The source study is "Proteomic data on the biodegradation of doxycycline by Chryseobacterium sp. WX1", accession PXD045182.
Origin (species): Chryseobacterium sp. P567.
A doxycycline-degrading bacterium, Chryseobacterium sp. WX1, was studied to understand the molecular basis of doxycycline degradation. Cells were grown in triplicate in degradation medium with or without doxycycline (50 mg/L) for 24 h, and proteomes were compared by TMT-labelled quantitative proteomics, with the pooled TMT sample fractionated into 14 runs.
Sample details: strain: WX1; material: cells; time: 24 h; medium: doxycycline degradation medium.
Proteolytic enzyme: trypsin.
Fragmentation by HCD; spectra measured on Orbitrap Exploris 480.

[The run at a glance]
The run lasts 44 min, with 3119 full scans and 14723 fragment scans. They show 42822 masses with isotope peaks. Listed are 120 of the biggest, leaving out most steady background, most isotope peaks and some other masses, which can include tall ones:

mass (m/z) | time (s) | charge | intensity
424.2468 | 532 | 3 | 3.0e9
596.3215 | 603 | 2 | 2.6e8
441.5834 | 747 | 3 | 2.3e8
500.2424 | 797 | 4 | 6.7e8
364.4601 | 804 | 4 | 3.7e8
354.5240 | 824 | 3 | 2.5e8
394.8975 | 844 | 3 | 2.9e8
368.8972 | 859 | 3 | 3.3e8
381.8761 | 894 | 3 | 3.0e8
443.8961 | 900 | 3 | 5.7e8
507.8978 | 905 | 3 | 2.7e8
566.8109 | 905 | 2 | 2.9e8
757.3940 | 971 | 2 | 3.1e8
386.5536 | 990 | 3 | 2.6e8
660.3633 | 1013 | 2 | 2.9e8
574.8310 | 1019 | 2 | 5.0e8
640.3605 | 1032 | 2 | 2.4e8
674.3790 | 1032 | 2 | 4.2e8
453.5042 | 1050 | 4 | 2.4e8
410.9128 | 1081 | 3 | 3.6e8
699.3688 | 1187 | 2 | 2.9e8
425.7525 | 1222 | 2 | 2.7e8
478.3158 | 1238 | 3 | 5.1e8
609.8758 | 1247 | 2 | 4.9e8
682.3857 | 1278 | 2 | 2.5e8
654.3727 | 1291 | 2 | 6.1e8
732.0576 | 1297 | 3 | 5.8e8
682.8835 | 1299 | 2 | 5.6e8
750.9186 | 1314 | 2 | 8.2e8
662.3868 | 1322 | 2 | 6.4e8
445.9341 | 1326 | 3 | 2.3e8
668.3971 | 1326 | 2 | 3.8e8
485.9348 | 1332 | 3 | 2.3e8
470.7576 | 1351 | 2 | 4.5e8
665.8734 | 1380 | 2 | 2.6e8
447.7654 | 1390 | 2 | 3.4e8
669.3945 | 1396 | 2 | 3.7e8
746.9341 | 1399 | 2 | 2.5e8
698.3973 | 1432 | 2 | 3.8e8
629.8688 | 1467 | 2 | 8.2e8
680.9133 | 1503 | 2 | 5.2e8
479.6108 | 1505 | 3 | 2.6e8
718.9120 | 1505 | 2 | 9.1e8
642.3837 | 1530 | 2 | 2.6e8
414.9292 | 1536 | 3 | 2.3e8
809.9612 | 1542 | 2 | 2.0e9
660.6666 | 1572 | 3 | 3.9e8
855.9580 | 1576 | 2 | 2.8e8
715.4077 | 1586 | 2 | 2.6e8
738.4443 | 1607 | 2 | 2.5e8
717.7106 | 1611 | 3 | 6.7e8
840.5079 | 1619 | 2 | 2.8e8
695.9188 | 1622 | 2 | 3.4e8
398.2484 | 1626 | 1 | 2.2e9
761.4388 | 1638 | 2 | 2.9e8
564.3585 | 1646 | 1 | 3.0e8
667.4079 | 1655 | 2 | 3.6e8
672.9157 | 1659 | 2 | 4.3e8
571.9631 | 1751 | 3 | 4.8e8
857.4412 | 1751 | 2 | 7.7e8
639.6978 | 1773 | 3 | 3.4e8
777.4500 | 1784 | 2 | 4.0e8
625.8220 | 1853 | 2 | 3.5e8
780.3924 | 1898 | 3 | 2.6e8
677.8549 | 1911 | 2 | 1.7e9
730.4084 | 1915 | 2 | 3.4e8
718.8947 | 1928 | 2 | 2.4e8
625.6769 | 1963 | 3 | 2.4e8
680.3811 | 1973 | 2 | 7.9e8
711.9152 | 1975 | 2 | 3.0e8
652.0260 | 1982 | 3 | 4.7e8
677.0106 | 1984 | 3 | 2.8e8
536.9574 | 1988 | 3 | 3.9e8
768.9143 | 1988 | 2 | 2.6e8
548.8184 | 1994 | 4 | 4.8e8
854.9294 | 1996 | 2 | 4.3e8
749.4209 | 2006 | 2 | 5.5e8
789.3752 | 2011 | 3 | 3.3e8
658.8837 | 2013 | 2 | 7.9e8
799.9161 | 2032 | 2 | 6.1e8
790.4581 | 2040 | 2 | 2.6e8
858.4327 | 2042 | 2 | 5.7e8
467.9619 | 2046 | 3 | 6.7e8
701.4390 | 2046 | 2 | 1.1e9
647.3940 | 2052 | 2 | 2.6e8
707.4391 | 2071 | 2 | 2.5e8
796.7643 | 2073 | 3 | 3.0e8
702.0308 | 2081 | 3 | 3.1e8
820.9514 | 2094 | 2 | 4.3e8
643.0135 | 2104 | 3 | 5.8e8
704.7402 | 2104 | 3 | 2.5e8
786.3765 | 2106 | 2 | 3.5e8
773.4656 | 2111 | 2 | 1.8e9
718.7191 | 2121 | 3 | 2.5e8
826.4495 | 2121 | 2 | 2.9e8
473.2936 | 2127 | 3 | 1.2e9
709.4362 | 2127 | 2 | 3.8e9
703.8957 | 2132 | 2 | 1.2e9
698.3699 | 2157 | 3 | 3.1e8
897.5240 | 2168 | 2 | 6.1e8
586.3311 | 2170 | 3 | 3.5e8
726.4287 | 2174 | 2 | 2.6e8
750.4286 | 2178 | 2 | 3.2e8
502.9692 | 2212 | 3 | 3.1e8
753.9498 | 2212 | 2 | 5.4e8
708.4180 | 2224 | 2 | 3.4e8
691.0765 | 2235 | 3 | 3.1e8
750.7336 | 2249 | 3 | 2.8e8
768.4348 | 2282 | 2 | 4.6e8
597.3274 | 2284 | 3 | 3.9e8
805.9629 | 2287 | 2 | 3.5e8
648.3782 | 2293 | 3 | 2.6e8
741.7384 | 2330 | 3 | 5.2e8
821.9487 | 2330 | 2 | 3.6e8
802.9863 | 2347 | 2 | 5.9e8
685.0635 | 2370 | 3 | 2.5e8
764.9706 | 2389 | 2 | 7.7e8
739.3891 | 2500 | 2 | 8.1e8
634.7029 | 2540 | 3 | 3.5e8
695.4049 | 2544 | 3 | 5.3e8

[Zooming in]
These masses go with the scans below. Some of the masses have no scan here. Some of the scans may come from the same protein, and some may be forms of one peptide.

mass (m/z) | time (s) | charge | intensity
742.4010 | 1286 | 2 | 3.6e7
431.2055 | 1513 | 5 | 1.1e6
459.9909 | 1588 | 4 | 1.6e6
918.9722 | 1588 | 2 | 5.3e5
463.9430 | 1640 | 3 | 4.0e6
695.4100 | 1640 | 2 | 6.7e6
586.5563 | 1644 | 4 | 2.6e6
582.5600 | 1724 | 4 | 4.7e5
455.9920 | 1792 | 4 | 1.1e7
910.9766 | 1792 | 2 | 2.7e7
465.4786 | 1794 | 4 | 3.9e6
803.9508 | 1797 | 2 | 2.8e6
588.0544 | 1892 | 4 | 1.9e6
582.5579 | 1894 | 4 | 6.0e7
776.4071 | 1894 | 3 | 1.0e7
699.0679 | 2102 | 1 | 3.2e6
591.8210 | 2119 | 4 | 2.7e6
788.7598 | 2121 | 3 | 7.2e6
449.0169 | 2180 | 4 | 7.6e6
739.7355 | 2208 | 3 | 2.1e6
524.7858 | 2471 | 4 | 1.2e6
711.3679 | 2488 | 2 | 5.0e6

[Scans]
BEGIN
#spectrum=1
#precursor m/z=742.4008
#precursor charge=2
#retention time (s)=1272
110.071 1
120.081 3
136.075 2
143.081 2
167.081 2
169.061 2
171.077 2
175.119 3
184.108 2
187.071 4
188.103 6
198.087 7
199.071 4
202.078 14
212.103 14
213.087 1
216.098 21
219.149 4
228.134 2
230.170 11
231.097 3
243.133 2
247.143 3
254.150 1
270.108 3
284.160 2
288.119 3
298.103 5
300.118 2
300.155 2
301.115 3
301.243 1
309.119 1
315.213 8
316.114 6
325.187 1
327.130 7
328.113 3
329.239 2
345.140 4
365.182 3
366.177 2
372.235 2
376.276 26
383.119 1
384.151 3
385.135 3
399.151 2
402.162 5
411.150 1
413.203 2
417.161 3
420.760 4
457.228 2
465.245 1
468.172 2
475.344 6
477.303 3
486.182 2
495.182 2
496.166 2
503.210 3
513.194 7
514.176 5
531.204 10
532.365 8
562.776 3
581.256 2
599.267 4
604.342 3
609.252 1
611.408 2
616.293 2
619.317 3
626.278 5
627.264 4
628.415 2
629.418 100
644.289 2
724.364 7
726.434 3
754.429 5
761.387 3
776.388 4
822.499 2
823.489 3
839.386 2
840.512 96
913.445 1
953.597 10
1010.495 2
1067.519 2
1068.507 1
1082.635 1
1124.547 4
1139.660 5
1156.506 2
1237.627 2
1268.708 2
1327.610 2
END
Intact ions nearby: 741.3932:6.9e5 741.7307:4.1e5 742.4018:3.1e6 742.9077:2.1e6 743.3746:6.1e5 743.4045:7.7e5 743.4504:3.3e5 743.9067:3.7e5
Proposed peptides:
1) NTEGELPNPGVK[+229.1629]	almost certain, 99%
Fragment ions: 169.061 int EG-H2O, 184.108 int PN-CO, 187.071 int EG, 188.103 a_2, 198.087 b_2-H2O, 199.071 b_2-NH3, 212.103 int PN, 213.087 int TE-H2O, 216.098 b_2, 230.170 whole tag, 231.097 int TE, 243.133 int EL, 254.150 int PGV, 270.108 int TEG-H2O, 288.119 int TEG, 298.103 int EGE-H2O, 300.155 int GEL, 316.114 int EGE, 325.187 int LPN, 327.130 b_3-H2O, 328.113 b_3-NH3, 345.140 b_3, 366.177 int PNPG, 376.276 y_1, 384.151 b_4-H2O, 385.135 b_4-NH3, 402.162 b_4, 417.161 int TEGE, 420.760 y_6 2+, 465.245 int PNPGV, 475.344 y_2, 477.303 y_7 2+, 503.210 a_5, 513.194 b_5-H2O, 514.176 b_5-NH3, 531.204 b_5, 532.365 y_3, 611.408 y_4-H2O, 616.293 a_6, 626.278 b_6-H2O, 627.264 b_6-NH3, 629.418 y_4, 644.289 b_6, 726.434 y_5-NH3, 823.489 y_6-NH3, 840.512 y_6, 953.597 y_7, 1082.635 y_8, 1139.660 y_9, 1268.708 y_10

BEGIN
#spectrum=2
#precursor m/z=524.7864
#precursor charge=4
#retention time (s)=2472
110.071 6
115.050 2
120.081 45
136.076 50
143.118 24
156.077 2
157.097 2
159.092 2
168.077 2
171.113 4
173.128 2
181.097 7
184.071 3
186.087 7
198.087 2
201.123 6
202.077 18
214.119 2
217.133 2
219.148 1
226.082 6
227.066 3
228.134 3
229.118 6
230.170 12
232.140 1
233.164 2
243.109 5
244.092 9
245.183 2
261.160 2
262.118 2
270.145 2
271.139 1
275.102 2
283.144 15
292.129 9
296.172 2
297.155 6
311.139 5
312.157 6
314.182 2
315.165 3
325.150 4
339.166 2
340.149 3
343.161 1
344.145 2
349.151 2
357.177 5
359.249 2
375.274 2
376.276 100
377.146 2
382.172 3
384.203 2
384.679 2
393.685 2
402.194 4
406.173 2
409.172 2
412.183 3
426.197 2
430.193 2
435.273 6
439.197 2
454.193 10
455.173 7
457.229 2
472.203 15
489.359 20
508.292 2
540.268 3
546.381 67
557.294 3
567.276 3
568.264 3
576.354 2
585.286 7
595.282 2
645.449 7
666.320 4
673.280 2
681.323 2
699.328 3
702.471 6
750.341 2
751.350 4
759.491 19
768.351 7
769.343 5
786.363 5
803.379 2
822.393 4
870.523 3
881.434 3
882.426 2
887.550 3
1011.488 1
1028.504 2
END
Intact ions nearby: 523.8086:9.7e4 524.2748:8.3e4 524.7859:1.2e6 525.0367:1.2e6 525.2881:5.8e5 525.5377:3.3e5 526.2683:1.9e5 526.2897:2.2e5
Proposed peptides:
1) QDIDINSIFYQGGVGIK[+229.1629]	almost certain, 99%
Fragment ions: 115.050 int GG, 120.081 F immonium, 136.076 Y immonium, 143.118 int GI-CO, 157.097 int GV, 171.113 int GI, 173.128 int SI-CO, 186.087 int QG, 201.123 int SI, 214.119 int GGV, 226.082 b_2-H2O, 227.066 b_2-NH3, 228.134 int IN, 229.118 int DI, 230.170 whole tag, 233.164 int IF-CO, 243.109 int QGG, 244.092 b_2, 245.183 y_2 2+, 261.160 int IF, 271.139 int GGVG, 283.144 int FY-CO, 292.129 int YQ, 297.155 int INS-H2O, 311.139 int FY, 315.165 int INS, 339.166 b_3-H2O, 340.149 b_3-NH3, 343.161 int DIN, 344.145 int DID, 349.151 int YQG, 357.177 b_3, 359.249 y_1-NH3, 376.276 y_1, 406.173 int YQGG, 430.193 int DINS, 439.197 int FYQ, 454.193 b_4-H2O, 455.173 b_4-NH3, 457.229 int DIDI, 472.203 b_4, 489.359 y_2, 546.381 y_3, 557.294 a_5, 567.276 b_5-H2O, 568.264 b_5-NH3, 585.286 b_5, 645.449 y_4, 681.323 b_6-H2O, 699.328 b_6, 702.471 y_5, 759.491 y_6, 768.351 b_7-H2O, 786.363 b_7, 870.523 y_7-NH3, 881.434 b_8-H2O, 882.426 b_8-NH3, 887.550 y_7, 1028.504 b_9-H2O

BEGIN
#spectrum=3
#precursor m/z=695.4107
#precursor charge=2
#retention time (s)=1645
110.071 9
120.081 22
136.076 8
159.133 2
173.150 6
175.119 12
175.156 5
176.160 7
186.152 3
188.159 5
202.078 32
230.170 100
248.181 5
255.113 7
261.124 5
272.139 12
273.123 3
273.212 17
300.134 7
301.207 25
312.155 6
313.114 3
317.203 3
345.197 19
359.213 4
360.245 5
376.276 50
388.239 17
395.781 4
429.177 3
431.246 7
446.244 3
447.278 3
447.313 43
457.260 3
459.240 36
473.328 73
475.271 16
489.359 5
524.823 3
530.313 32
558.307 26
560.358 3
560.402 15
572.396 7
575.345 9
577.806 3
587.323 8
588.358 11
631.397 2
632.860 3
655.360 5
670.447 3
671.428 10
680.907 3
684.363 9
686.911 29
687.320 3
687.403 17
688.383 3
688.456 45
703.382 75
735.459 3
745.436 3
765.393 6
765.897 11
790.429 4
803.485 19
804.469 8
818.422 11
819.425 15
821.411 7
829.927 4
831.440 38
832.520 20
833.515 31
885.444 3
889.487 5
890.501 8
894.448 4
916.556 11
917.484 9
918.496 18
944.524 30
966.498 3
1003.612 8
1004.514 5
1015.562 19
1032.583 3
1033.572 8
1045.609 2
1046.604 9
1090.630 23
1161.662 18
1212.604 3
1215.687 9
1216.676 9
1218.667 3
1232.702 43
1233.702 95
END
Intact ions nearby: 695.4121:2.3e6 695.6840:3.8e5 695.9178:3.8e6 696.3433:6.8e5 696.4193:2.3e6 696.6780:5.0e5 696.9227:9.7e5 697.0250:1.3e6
Proposed peptides:
1) [+229.1629]-DNVPYVPK[+229.1629]	almost certain, 99%
Fragment ions: 136.076 Y immonium, 230.170 whole tag, 317.203 a_1, 345.197 b_1, 376.276 y_1, 431.246 a_2, 459.240 b_2, 473.328 y_2, 530.313 a_3, 558.307 b_3, 572.396 y_3, 655.360 b_4, 735.459 y_4, 790.429 a_5, 818.422 b_5, 832.520 y_5, 917.484 b_6
Another precursor seems to contribute: [+229.1629]-ASSLDQIAK[+229.1629] [z=2] - 388.239 b_2, 447.313 y_2, 475.271 b_3, 588.358 b_4, 688.456 y_4, 703.382 b_5, 803.485 y_5, 831.440 b_6, 944.524 b_7, 1015.562 b_8, 1090.630 y_8

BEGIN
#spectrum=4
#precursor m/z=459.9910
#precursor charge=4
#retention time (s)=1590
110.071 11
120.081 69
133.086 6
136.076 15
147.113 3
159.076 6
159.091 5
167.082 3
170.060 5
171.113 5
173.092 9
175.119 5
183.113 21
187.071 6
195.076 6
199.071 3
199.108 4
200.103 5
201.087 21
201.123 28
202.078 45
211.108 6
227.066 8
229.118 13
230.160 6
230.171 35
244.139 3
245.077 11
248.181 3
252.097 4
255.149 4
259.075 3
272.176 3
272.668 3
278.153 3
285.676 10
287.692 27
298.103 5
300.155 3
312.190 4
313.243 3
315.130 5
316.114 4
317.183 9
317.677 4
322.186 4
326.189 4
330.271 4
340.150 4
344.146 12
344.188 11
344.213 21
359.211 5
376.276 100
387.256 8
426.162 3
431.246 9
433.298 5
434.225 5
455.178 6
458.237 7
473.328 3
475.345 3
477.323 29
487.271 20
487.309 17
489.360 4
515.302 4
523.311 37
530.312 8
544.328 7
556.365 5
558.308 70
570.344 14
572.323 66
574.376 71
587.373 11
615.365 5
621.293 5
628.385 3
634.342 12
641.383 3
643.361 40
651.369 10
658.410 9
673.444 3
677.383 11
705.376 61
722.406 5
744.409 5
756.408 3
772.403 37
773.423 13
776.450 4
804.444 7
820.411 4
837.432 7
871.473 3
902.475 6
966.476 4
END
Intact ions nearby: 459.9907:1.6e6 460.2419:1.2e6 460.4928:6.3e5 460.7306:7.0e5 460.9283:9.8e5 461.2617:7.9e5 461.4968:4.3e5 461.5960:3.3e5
Proposed peptides:
1) [+229.1629]-NDLAEVEDAQM[+15.9949]K[+229.1629]	almost certain, 99%
Fragment ions: 230.171 whole tag, 298.103 int EDA-H2O, 300.155 int DLA, 315.130 int DAQ, 316.114 int EDA, 317.677 y_3-NH3 2+, 326.189 y_3 2+, 344.146 int VED, 344.213 b_1, 376.276 y_1, 431.246 a_2, 523.311 y_2, 544.328 a_3, 572.323 b_3, 587.373 y_3-CH4SO, 615.365 a_4, 634.342 y_3-NH3, 643.361 b_4, 651.369 y_3, 658.410 y_4-CH4SO, 705.376 y_4-NH3, 722.406 y_4, 744.409 a_5, 772.403 b_5, 820.411 y_5-NH3, 837.432 y_5, 871.473 b_6, 902.475 y_6-CH4SO, 966.476 y_6

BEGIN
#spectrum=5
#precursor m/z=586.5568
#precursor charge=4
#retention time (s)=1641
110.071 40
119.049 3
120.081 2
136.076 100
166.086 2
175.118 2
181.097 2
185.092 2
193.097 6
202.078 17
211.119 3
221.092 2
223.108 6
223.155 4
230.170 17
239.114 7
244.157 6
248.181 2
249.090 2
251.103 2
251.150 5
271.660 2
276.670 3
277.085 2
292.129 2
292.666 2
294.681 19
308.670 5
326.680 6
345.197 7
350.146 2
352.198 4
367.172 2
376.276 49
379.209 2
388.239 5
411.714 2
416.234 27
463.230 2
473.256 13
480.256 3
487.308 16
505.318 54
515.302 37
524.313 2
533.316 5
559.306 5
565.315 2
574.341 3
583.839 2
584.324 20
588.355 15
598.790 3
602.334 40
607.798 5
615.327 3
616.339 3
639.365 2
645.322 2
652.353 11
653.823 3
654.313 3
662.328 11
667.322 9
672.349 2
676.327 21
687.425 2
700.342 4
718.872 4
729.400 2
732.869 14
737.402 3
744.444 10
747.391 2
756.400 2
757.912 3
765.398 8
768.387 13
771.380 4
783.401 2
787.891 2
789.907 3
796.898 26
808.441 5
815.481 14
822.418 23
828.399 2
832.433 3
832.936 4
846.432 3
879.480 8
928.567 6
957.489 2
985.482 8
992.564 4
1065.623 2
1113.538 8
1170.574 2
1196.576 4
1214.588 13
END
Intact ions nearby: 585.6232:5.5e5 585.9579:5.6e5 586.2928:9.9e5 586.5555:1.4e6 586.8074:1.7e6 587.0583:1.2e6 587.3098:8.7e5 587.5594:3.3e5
Proposed peptides:
1) [+229.1629]-DAVSYGYQTHLAGVM[+15.9949]EK[+229.1629]	almost certain, 99%
Fragment ions: 110.071 H immonium, 136.076 Y immonium, 193.097 int YG-CO, 211.119 int TH-CO, 221.092 int YG, 223.108 int SY-CO, 223.155 int HL-CO, 230.170 whole tag, 239.114 int TH, 244.157 y_2-H2O 2+, 249.090 int M[+15.9949]E-CO, 251.103 int SY, 251.150 int HL, 277.085 int M[+15.9949]E, 292.129 int YQ, 294.681 y_3-CH4SO 2+, 326.680 y_3 2+, 345.197 b_1, 352.198 int THL, 367.172 int QTH, 376.276 y_1, 379.209 int HLAG, 388.239 a_2, 416.234 b_2, 480.256 int QTHL, 487.308 a_3, 505.318 y_2, 515.302 b_3, 533.316 y_8-CH4SO 2+, 565.315 y_8 2+, 574.341 a_4, 584.324 b_4-H2O, 588.355 y_3-CH4SO, 602.334 b_4, 652.353 y_3, 667.322 b_10-H2O 2+, 676.327 b_10 2+, 687.425 y_4-CH4SO, 732.869 b_11 2+, 737.402 a_5, 744.444 y_5-CH4SO, 747.391 b_5-H2O, 757.912 y_12-CH4SO 2+, 765.398 b_5, 768.387 b_12 2+, 787.891 b_13-H2O 2+, 789.907 y_12 2+, 796.898 b_13 2+, 808.441 y_5, 815.481 y_6-CH4SO, 822.418 b_6, 846.432 b_14 2+, 879.480 y_6, 928.567 y_7-CH4SO, 957.489 a_7, 985.482 b_7, 992.564 y_7, 1065.623 y_8-CH4SO, 1113.538 b_8, 1196.576 b_9-H2O, 1214.588 b_9

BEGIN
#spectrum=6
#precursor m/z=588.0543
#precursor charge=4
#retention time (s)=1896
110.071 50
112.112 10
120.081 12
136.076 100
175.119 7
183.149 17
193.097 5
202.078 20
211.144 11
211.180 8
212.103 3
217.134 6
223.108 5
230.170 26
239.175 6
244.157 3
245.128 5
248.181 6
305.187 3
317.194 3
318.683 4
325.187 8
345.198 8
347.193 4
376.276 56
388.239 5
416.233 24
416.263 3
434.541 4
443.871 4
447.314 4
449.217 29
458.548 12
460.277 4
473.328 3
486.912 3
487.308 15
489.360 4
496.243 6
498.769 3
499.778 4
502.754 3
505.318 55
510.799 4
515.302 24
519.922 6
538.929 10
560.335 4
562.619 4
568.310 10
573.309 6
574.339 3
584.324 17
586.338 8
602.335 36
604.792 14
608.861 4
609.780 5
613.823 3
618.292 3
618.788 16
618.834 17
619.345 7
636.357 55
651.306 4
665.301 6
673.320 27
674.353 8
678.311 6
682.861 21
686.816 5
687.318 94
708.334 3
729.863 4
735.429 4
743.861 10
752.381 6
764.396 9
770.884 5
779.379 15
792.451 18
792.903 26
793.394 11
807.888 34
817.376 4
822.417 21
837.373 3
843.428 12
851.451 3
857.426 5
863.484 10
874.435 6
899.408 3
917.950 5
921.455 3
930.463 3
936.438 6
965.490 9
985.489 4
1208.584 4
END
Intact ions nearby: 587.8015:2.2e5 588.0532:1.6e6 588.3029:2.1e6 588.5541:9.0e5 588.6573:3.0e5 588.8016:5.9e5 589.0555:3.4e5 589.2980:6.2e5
Proposed peptides: unknown

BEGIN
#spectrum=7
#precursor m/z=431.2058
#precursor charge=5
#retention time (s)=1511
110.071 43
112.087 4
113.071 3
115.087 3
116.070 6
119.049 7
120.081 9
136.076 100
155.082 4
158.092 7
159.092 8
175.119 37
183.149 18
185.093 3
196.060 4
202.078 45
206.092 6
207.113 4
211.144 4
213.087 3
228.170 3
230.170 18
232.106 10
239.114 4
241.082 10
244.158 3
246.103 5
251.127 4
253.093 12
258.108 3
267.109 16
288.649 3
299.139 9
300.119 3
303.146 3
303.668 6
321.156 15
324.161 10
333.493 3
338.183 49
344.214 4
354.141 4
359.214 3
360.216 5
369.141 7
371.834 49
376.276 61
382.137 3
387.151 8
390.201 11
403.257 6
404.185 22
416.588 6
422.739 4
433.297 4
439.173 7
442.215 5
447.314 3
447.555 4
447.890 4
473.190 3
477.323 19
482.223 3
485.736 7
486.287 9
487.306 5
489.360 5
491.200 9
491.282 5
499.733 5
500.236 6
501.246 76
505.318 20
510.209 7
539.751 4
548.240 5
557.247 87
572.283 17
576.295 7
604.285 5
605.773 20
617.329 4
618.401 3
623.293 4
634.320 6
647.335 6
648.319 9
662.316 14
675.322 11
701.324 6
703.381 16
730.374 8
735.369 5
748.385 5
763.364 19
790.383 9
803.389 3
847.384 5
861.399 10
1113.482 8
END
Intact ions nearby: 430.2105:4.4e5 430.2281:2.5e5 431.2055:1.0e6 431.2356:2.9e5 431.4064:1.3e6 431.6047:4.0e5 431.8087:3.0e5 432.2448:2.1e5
Proposed peptides:
1) HESHLAWHDPLQEAYYR	almost certain, 99%
Fragment ions: 110.071 H immonium, 112.087 R-NH3 immonium, 136.076 Y immonium, 158.092 y_1-NH3, 159.092 W immonium, 175.119 y_1, 183.149 int PL-CO, 185.093 int DP-CO, 211.144 int PL, 213.087 int DP, 239.114 a_2, 246.103 b_4 2+, 251.127 y_3 2+, 253.093 int HD, 258.108 int QE, 267.109 b_2, 321.156 y_2-NH3, 333.493 b_8 3+, 338.183 y_2, 354.141 b_3, 371.834 b_9 3+, 404.185 b_10 3+, 439.173 int WHD, 473.190 b_4-H2O, 491.200 b_4, 499.733 b_8 2+, 501.246 y_3, 510.209 int AWHD, 548.240 b_9-H2O 2+, 557.247 b_9 2+, 572.283 y_4, 604.285 b_5, 605.773 b_10 2+, 662.316 b_11 2+, 675.322 b_6, 701.324 y_5, 861.399 b_7, 1113.482 b_9

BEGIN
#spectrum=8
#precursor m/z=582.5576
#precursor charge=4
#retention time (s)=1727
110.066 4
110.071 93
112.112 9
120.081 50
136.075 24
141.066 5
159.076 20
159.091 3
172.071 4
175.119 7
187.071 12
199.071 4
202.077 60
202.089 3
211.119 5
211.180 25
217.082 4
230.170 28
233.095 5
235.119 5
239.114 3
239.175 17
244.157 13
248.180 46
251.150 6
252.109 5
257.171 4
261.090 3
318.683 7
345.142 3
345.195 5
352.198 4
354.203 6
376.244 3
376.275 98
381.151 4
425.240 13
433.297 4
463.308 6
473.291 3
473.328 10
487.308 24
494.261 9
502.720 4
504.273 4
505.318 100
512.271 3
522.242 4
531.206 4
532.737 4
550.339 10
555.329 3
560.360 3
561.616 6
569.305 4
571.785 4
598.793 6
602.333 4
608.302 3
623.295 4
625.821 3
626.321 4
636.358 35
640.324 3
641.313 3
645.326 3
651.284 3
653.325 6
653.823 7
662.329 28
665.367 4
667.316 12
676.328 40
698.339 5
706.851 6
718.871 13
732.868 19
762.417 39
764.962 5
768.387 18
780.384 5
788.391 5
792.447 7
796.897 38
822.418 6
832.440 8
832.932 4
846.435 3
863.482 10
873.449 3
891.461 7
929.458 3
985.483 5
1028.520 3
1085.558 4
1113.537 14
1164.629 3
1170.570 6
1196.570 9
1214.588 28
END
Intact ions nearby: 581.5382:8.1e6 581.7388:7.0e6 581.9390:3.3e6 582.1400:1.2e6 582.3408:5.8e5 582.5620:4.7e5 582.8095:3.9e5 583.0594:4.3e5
Compared with scan 5, this peptide measures about 16.00 Da lighter. The peaks in common include that scan's b_9, b_10 2+, b_11 2+, b_12 2+, b_13 2+, b_14 2+, y_1 and y_2. Moved by the same mass, divided by the ion's charge: that scan's y_3 to 636.358, y_3 2+ to 318.683, y_5 to 792.447, y_6 to 863.482.
Proposed peptides:
1) [+229.1629]-DAVSYGYQTHLAGVMEK[+229.1629]	almost certain, 99%
Fragment ions: 110.071 H immonium, 136.075 Y immonium, 211.119 int TH-CO, 230.170 whole tag, 233.095 int ME-CO, 239.114 int TH, 244.157 y_2-H2O 2+, 251.150 int HL, 261.090 int ME, 318.683 y_3 2+, 345.195 b_1, 352.198 int THL, 376.275 y_1, 487.308 a_3, 505.318 y_2, 602.333 b_4, 636.358 y_3, 667.316 b_10-H2O 2+, 676.328 b_10 2+, 732.868 b_11 2+, 768.387 b_12 2+, 788.391 b_13-NH3 2+, 792.447 y_5, 796.897 b_13 2+, 822.418 b_6, 846.435 b_14 2+, 863.482 y_6, 985.483 b_7, 1113.537 b_8, 1196.570 b_9-H2O, 1214.588 b_9

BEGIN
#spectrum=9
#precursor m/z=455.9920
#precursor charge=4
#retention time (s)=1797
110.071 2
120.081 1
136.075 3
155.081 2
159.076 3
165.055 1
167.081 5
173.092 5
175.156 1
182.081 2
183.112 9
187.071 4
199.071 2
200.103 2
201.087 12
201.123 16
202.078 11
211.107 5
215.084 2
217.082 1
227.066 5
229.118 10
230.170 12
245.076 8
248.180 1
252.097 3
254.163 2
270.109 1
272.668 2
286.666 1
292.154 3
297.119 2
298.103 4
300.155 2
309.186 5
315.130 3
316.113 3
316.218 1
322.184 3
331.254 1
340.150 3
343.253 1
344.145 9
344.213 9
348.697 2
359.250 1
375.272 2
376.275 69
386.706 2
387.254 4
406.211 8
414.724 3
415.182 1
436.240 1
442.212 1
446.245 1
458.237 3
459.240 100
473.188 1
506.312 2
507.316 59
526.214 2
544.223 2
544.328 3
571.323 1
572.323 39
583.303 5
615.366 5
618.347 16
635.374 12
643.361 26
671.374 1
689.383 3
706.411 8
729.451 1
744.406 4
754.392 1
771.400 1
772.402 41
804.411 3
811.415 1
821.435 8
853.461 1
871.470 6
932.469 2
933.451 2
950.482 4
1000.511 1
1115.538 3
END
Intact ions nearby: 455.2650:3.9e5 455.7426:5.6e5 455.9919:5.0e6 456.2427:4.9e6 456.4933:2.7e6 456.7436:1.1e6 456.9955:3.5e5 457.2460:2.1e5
Compared with scan 4, the neutral mass is about 16.00 Da lighter. The peaks in common include that scan's b_1, b_3, b_4, b_5, b_6 and y_1. Moved by the same mass: that scan's y_2 to 507.316, y_3 to 635.374, y_4 to 706.411, y_5 to 821.435, y_6 to 950.482.
Proposed peptides:
1) [+229.1629]-NDLAEVEDAQMK[+229.1629]	almost certain, 99%
Fragment ions: 159.076 int DA-CO, 173.092 int AE-CO, 187.071 int DA, 200.103 int AQ, 201.087 int AE, 201.123 int DL-CO, 217.082 int ED-CO, 227.066 int ED-H2O, 229.118 int DL, 230.170 whole tag, 245.076 int ED, 254.163 y_2 2+, 298.103 int EDA-H2O, 300.155 int DLA, 315.130 int DAQ, 316.113 int EDA, 316.218 a_1, 344.145 int VED, 344.213 b_1, 359.250 y_1-NH3, 376.275 y_1, 415.182 int VEDA, 442.212 b_2-NH3, 459.240 b_2, 473.188 int EVED, 507.316 y_2, 544.328 a_3, 572.323 b_3, 615.366 a_4, 618.347 y_3-NH3, 635.374 y_3, 643.361 b_4, 689.383 y_4-NH3, 706.411 y_4, 744.406 a_5, 754.392 b_5-H2O, 772.402 b_5, 804.411 y_5-NH3, 821.435 y_5, 853.461 b_6-H2O, 871.470 b_6, 932.469 y_6-H2O, 933.451 y_6-NH3, 950.482 y_6, 1000.511 b_7, 1115.538 b_8

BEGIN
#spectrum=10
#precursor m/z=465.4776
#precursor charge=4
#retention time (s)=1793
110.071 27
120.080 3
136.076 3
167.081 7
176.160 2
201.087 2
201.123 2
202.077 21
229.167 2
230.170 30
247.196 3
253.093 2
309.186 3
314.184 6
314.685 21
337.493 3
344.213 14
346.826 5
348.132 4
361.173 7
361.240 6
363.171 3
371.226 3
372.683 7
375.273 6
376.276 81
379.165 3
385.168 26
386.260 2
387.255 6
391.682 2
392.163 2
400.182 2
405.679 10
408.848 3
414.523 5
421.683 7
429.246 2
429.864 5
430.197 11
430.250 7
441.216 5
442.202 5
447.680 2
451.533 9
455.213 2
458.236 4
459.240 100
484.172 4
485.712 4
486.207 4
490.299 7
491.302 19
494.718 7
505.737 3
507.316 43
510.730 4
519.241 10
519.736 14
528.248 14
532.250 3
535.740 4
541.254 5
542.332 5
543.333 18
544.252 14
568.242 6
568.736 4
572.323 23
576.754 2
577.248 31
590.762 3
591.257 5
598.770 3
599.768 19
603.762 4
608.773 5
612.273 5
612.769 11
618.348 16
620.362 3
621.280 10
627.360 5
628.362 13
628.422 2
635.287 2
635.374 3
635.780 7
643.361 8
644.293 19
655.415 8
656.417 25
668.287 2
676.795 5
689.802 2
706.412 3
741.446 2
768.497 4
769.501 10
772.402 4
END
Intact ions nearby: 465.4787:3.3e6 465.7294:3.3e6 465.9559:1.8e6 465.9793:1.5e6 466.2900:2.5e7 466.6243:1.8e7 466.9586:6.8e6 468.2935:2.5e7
Relative to scan 9, the neutral mass is about 37.94 Da heavier. Recurring here: scan 9's b_2, b_3, b_4, b_5, y_1, y_2, y_3 and y_4.
Proposed peptides:
1) [+229.1629]-NDLAEVEDAQMK[+229.1629] with a calcium ion in place of two protons (+37.947 Da); the site is not settled	highly likely, 90%
Fragment ions: 201.087 int AE, 230.170 whole tag, 344.213 b_1, 376.276 y_1, 421.683 y_5-NH3 2+, 430.197 y_5 2+, 459.240 b_2, 485.712 y_6-H2O 2+, 486.207 y_6-NH3 2+, 494.718 y_6 2+, 507.316 y_2, 535.740 y_7-NH3 2+, 544.252 y_7 2+, 572.323 b_3, 599.768 y_8-H2O 2+, 608.773 y_8 2+, 618.348 y_3-NH3, 635.287 y_9-H2O 2+, 635.374 y_3, 635.780 y_9-NH3 2+, 643.361 b_4, 644.293 y_9 2+, 706.412 y_4, 772.402 b_5

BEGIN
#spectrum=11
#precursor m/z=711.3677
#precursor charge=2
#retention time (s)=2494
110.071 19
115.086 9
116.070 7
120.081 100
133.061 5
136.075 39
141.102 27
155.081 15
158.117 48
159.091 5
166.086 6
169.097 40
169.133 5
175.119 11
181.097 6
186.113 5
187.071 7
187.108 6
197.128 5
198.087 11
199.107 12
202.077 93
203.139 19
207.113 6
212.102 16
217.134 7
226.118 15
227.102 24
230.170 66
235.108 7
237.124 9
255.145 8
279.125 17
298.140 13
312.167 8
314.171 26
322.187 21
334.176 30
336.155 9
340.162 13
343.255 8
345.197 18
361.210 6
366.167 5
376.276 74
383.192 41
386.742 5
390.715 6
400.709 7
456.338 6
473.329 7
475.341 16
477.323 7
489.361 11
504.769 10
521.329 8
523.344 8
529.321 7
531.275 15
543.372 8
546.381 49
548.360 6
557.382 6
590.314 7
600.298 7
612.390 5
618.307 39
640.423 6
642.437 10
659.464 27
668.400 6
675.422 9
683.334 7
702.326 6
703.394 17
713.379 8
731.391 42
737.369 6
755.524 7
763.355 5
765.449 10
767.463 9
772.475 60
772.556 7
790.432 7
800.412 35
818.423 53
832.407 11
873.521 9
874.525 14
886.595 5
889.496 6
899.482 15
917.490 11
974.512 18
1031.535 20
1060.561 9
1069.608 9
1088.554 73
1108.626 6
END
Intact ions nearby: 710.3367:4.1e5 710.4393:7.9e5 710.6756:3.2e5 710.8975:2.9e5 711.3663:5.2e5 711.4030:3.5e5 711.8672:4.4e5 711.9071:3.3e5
Proposed peptides:
1) [+229.1629]-DWSISVGGGPAF	almost certain, 99%
Fragment ions: 120.081 F immonium, 159.091 W immonium, 166.086 y_1, 212.102 int GGP, 226.118 int GPA, 230.170 whole tag, 237.124 y_2, 334.176 y_3, 345.197 b_1, 531.275 b_2, 590.314 a_3, 600.298 b_3-H2O, 618.307 b_3, 703.394 a_4, 713.379 b_4-H2O, 731.391 b_4, 790.432 a_5, 800.412 b_5-H2O, 818.423 b_5, 889.496 a_6, 899.482 b_6-H2O, 917.490 b_6, 974.512 b_7, 1031.535 b_8, 1060.561 a_9, 1088.554 b_9

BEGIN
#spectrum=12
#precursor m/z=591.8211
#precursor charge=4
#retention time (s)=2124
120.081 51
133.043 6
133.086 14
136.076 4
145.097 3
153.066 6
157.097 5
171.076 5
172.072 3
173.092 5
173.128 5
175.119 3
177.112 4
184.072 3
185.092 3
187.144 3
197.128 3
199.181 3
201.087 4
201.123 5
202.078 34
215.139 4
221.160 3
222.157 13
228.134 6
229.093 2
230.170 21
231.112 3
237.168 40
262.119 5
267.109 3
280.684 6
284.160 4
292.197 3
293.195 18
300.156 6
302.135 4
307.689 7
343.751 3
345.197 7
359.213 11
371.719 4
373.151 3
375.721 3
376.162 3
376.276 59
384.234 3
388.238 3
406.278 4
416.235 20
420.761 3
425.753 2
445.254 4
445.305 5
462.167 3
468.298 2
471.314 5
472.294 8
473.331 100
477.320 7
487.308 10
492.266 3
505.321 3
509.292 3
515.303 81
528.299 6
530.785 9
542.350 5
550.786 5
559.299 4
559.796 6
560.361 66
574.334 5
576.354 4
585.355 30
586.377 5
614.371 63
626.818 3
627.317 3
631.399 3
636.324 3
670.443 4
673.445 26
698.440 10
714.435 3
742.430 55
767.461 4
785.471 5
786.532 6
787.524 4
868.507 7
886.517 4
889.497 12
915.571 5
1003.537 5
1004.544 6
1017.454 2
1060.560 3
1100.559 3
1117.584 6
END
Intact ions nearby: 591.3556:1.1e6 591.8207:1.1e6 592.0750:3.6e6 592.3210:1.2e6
Proposed peptides:
1) [+229.1629]-DAVVQFNGGC[+57.0215]TAEIISPK[+229.1629]	almost certain, 99%
Fragment ions: 120.081 F immonium, 133.043 C(cam) immonium, 145.097 int TA-CO, 157.097 int SP-CO, 172.072 int NG, 173.092 int TA, 173.128 int IS-CO, 185.092 int SP, 201.087 int AE, 201.123 int IS, 228.134 int VQ, 229.093 int NGG, 230.170 whole tag, 237.168 y_2 2+, 262.119 int FN, 280.684 y_3 2+, 302.135 int TAE, 345.197 b_1, 376.162 int FNGG, 376.276 y_1, 388.238 a_2, 416.235 b_2, 462.167 int C[+57.0215]TAE, 473.331 y_2, 487.308 a_3, 515.303 b_3, 542.350 y_3-H2O, 560.361 y_3, 586.377 a_4, 614.371 b_4, 673.445 y_4, 714.435 a_5, 742.430 b_5, 786.532 y_5, 889.497 b_6, 915.571 y_6, 1003.537 b_7, 1004.544 b_7 M+1, 1060.560 b_8, 1100.559 b_9-NH3, 1117.584 b_9

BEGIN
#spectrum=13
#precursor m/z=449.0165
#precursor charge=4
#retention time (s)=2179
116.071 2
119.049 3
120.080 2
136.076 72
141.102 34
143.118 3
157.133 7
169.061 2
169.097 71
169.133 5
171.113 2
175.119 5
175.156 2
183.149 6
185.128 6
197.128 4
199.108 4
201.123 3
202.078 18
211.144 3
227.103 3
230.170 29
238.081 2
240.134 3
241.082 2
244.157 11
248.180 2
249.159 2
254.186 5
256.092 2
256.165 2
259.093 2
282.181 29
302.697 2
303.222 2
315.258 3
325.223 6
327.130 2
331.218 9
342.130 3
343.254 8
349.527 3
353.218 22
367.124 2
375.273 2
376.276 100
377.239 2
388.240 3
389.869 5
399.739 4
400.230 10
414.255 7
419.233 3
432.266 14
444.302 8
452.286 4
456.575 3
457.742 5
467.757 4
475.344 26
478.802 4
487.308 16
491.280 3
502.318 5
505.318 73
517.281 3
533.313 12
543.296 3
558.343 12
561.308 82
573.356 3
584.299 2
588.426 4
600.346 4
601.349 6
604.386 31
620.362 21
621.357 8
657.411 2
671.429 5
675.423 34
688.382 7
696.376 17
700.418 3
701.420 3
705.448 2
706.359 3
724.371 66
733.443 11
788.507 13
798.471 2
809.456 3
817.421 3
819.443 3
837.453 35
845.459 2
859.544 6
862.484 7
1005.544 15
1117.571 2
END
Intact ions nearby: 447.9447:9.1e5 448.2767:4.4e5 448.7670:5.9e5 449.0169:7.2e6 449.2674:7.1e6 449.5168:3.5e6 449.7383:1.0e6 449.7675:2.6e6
Proposed peptides:
1) [+229.1629]-TTEYLPAIAVEK[+229.1629]	almost certain, 99%
Fragment ions: 136.076 Y immonium, 141.102 int PA-CO, 143.118 int AV-CO, 157.133 int AI-CO, 169.097 int PA, 171.113 int AV, 183.149 int LP-CO, 185.128 int AI, 211.144 int LP, 230.170 whole tag, 244.157 y_2-H2O 2+, 256.165 int AIA, 282.181 int LPA, 302.697 y_3 2+, 303.222 a_1, 331.218 b_1, 353.218 int PAIA, 376.276 y_1, 414.255 b_2-H2O, 432.266 b_2, 452.286 int PAIAV, 478.802 y_7 2+, 487.308 y_2-H2O, 505.318 y_2, 533.313 a_3, 543.296 b_3-H2O, 561.308 b_3, 604.386 y_3, 657.411 y_4-H2O, 675.423 y_4, 696.376 a_4, 706.359 b_4-H2O, 724.371 b_4, 788.507 y_5, 809.456 a_5, 819.443 b_5-H2O, 837.453 b_5, 859.544 y_6, 1005.544 b_7

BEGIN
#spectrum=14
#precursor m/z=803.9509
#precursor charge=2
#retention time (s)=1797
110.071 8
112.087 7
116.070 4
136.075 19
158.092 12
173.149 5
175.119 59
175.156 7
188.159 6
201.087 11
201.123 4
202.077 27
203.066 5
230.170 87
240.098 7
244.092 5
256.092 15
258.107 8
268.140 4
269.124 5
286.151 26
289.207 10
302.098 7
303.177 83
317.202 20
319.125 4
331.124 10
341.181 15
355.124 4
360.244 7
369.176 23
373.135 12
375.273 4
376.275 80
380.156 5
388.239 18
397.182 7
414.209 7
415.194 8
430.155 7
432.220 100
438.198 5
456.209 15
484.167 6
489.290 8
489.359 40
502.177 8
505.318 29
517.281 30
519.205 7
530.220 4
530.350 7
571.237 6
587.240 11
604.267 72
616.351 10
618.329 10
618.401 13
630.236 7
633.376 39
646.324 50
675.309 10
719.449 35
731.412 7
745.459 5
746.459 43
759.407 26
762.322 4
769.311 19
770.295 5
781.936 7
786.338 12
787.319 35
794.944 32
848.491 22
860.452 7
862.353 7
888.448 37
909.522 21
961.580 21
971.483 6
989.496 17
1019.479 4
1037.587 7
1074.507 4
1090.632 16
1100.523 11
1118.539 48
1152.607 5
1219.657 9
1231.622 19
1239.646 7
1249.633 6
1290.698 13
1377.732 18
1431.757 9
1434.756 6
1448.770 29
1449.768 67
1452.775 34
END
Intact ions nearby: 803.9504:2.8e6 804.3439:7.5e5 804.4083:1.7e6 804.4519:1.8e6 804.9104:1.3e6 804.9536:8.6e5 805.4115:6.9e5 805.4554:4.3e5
Proposed peptides:
1) [+229.1629]-SAEELETEIK[+229.1629]	almost certain, 99%
Fragment ions: 230.170 whole tag, 289.207 a_1, 317.202 b_1, 360.244 a_2, 376.275 y_1, 388.239 b_2, 489.290 a_3, 489.359 y_2, 517.281 b_3, 618.329 a_4, 618.401 y_3, 646.324 b_4, 719.449 y_4, 731.412 a_5, 759.407 b_5, 794.944 precursor-H2O 2+, 848.491 y_5, 860.452 a_6, 888.448 b_6, 961.580 y_6, 971.483 b_7-H2O, 989.496 b_7, 1100.523 b_8-H2O, 1118.539 b_8, 1219.657 y_8, 1231.622 b_9, 1290.698 y_9

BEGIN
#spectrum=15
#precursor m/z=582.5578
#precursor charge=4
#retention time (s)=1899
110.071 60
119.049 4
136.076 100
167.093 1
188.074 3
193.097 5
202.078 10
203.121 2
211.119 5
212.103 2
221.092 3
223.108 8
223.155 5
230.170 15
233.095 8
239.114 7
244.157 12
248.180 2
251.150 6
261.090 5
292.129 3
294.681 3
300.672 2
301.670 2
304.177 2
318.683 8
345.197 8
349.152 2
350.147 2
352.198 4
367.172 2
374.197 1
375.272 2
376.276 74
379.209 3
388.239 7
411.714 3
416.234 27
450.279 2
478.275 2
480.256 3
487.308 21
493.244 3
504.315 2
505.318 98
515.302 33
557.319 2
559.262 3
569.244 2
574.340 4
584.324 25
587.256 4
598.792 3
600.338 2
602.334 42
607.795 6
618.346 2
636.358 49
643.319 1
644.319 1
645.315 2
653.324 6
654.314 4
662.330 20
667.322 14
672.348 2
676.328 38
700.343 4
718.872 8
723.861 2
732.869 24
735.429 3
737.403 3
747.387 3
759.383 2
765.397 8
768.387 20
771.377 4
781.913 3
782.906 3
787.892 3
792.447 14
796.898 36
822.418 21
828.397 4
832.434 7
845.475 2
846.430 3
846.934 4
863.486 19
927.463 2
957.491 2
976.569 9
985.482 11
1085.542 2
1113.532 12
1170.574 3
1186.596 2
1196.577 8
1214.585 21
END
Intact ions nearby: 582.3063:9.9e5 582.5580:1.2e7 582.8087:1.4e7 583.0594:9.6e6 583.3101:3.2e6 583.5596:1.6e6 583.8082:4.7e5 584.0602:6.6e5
The same precursor as scan 8, but 3 min later. Shared peaks include that scan's b_13 2+, b_14 2+, y_1, y_2, y_3, y_3 2+, y_5 and y_6.
Proposed peptides:
1) [+229.1629]-DAVSYGYQTHLAGVMEK[+229.1629]	almost certain, 99%
Fragment ions: 110.071 H immonium, 136.076 Y immonium, 193.097 int YG-CO, 211.119 int TH-CO, 221.092 int YG, 223.155 int HL-CO, 230.170 whole tag, 233.095 int ME-CO, 239.114 int TH, 244.157 y_2-H2O 2+, 251.150 int HL, 261.090 int ME, 292.129 int YQ, 318.683 y_3 2+, 345.197 b_1, 349.152 int GYQ, 352.198 int THL, 367.172 int QTH, 376.276 y_1, 379.209 int HLAG, 388.239 a_2, 416.234 b_2, 480.256 int QTHL, 487.308 a_3, 505.318 y_2, 515.302 b_3, 557.319 y_8 2+, 574.340 a_4, 584.324 b_4-H2O, 602.334 b_4, 618.346 y_3-H2O, 636.358 y_3, 667.322 b_10-H2O 2+, 676.328 b_10 2+, 723.861 b_11-H2O 2+, 732.869 b_11 2+, 735.429 y_4, 737.403 a_5, 747.387 b_5-H2O, 759.383 b_12-H2O 2+, 765.397 b_5, 768.387 b_12 2+, 781.913 y_12 2+, 787.892 b_13-H2O 2+, 792.447 y_5, 796.898 b_13 2+, 822.418 b_6, 845.475 y_6-H2O, 846.430 b_14 2+, 846.934 b_14 2+ M+1, 863.486 y_6, 957.491 a_7, 976.569 y_7, 985.482 b_7, 1085.542 a_8, 1113.532 b_8, 1186.596 a_9, 1196.577 b_9-H2O, 1214.585 b_9

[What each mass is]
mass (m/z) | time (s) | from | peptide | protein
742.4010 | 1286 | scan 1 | NTEGELPNPGVK[+229.1629] | Dipeptidyl-peptidase (A0A411DN70)
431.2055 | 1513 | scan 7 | HESHLAWHDPLQEAYYR | OmpA family protein (A0A411DK75)
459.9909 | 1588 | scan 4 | [+229.1629]-NDLAEVEDAQM[+15.9949]K[+229.1629] | GatB/YqeY domain-containing protein (A0A411DSA0)
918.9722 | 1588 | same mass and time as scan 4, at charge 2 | [+229.1629]-NDLAEVEDAQM[+15.9949]K[+229.1629] | GatB/YqeY domain-containing protein (A0A411DSA0)
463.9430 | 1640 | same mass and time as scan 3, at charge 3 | [+229.1629]-DNVPYVPK[+229.1629] | Dipeptidyl-peptidase (A0A411DN70)
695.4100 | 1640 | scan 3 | [+229.1629]-DNVPYVPK[+229.1629] | Dipeptidyl-peptidase (A0A411DN70)
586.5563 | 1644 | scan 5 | [+229.1629]-DAVSYGYQTHLAGVM[+15.9949]EK[+229.1629] | Dipeptidyl-peptidase (A0A411DN70)
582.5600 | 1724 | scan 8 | [+229.1629]-DAVSYGYQTHLAGVMEK[+229.1629] | Dipeptidyl-peptidase (A0A411DN70)
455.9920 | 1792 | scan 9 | [+229.1629]-NDLAEVEDAQMK[+229.1629] | GatB/YqeY domain-containing protein (A0A411DSA0)
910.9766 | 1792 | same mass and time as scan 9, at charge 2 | [+229.1629]-NDLAEVEDAQMK[+229.1629] | GatB/YqeY domain-containing protein (A0A411DSA0)
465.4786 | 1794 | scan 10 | [+229.1629]-NDLAEVEDAQMK[+229.1629] with a calcium ion in place of two protons (+37.947 Da); the site is not settled | GatB/YqeY domain-containing protein (A0A411DSA0)
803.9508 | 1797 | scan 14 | [+229.1629]-SAEELETEIK[+229.1629] | GatB/YqeY domain-containing protein (A0A411DSA0)
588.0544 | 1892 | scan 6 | unknown | -
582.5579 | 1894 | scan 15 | [+229.1629]-DAVSYGYQTHLAGVMEK[+229.1629] | Dipeptidyl-peptidase (A0A411DN70)
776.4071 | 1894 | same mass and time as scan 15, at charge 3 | [+229.1629]-DAVSYGYQTHLAGVMEK[+229.1629] | Dipeptidyl-peptidase (A0A411DN70)
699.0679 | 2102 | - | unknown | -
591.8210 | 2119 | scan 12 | [+229.1629]-DAVVQFNGGC[+57.0215]TAEIISPK[+229.1629] | Dipeptidyl-peptidase (A0A411DN70)
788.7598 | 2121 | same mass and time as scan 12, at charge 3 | [+229.1629]-DAVVQFNGGC[+57.0215]TAEIISPK[+229.1629] | Dipeptidyl-peptidase (A0A411DN70)
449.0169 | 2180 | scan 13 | [+229.1629]-TTEYLPAIAVEK[+229.1629] | Dipeptidyl-peptidase (A0A411DN70)
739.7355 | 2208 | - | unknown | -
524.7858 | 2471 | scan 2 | QDIDINSIFYQGGVGIK[+229.1629] | OmpA family protein (A0A411DK75)
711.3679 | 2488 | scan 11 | [+229.1629]-DWSISVGGGPAF | OmpA family protein (A0A411DK75)

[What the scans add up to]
- Scans 1, 3, 5, 8, 12, 13 and 15: 5 peptides of Dipeptidyl-peptidase (EU348_11795, A0A411DN70, Chryseobacterium indologenes). These scans cover residues 58-75, 108-119, 238-245, 270-281 and 583-599 of its 712 residues.
- Scans 2, 7 and 11: 3 peptides of OmpA family protein (EU348_05915, A0A411DK75, Chryseobacterium indologenes). These scans cover residues 54-65, 195-211 and 279-295 of its 371 residues.
- Scans 4, 9, 10 and 14: 2 peptides of GatB/YqeY domain-containing protein (EU348_19545, A0A411DSA0, Chryseobacterium indologenes). These scans cover residues 74-85 and 96-105 of its 148 residues.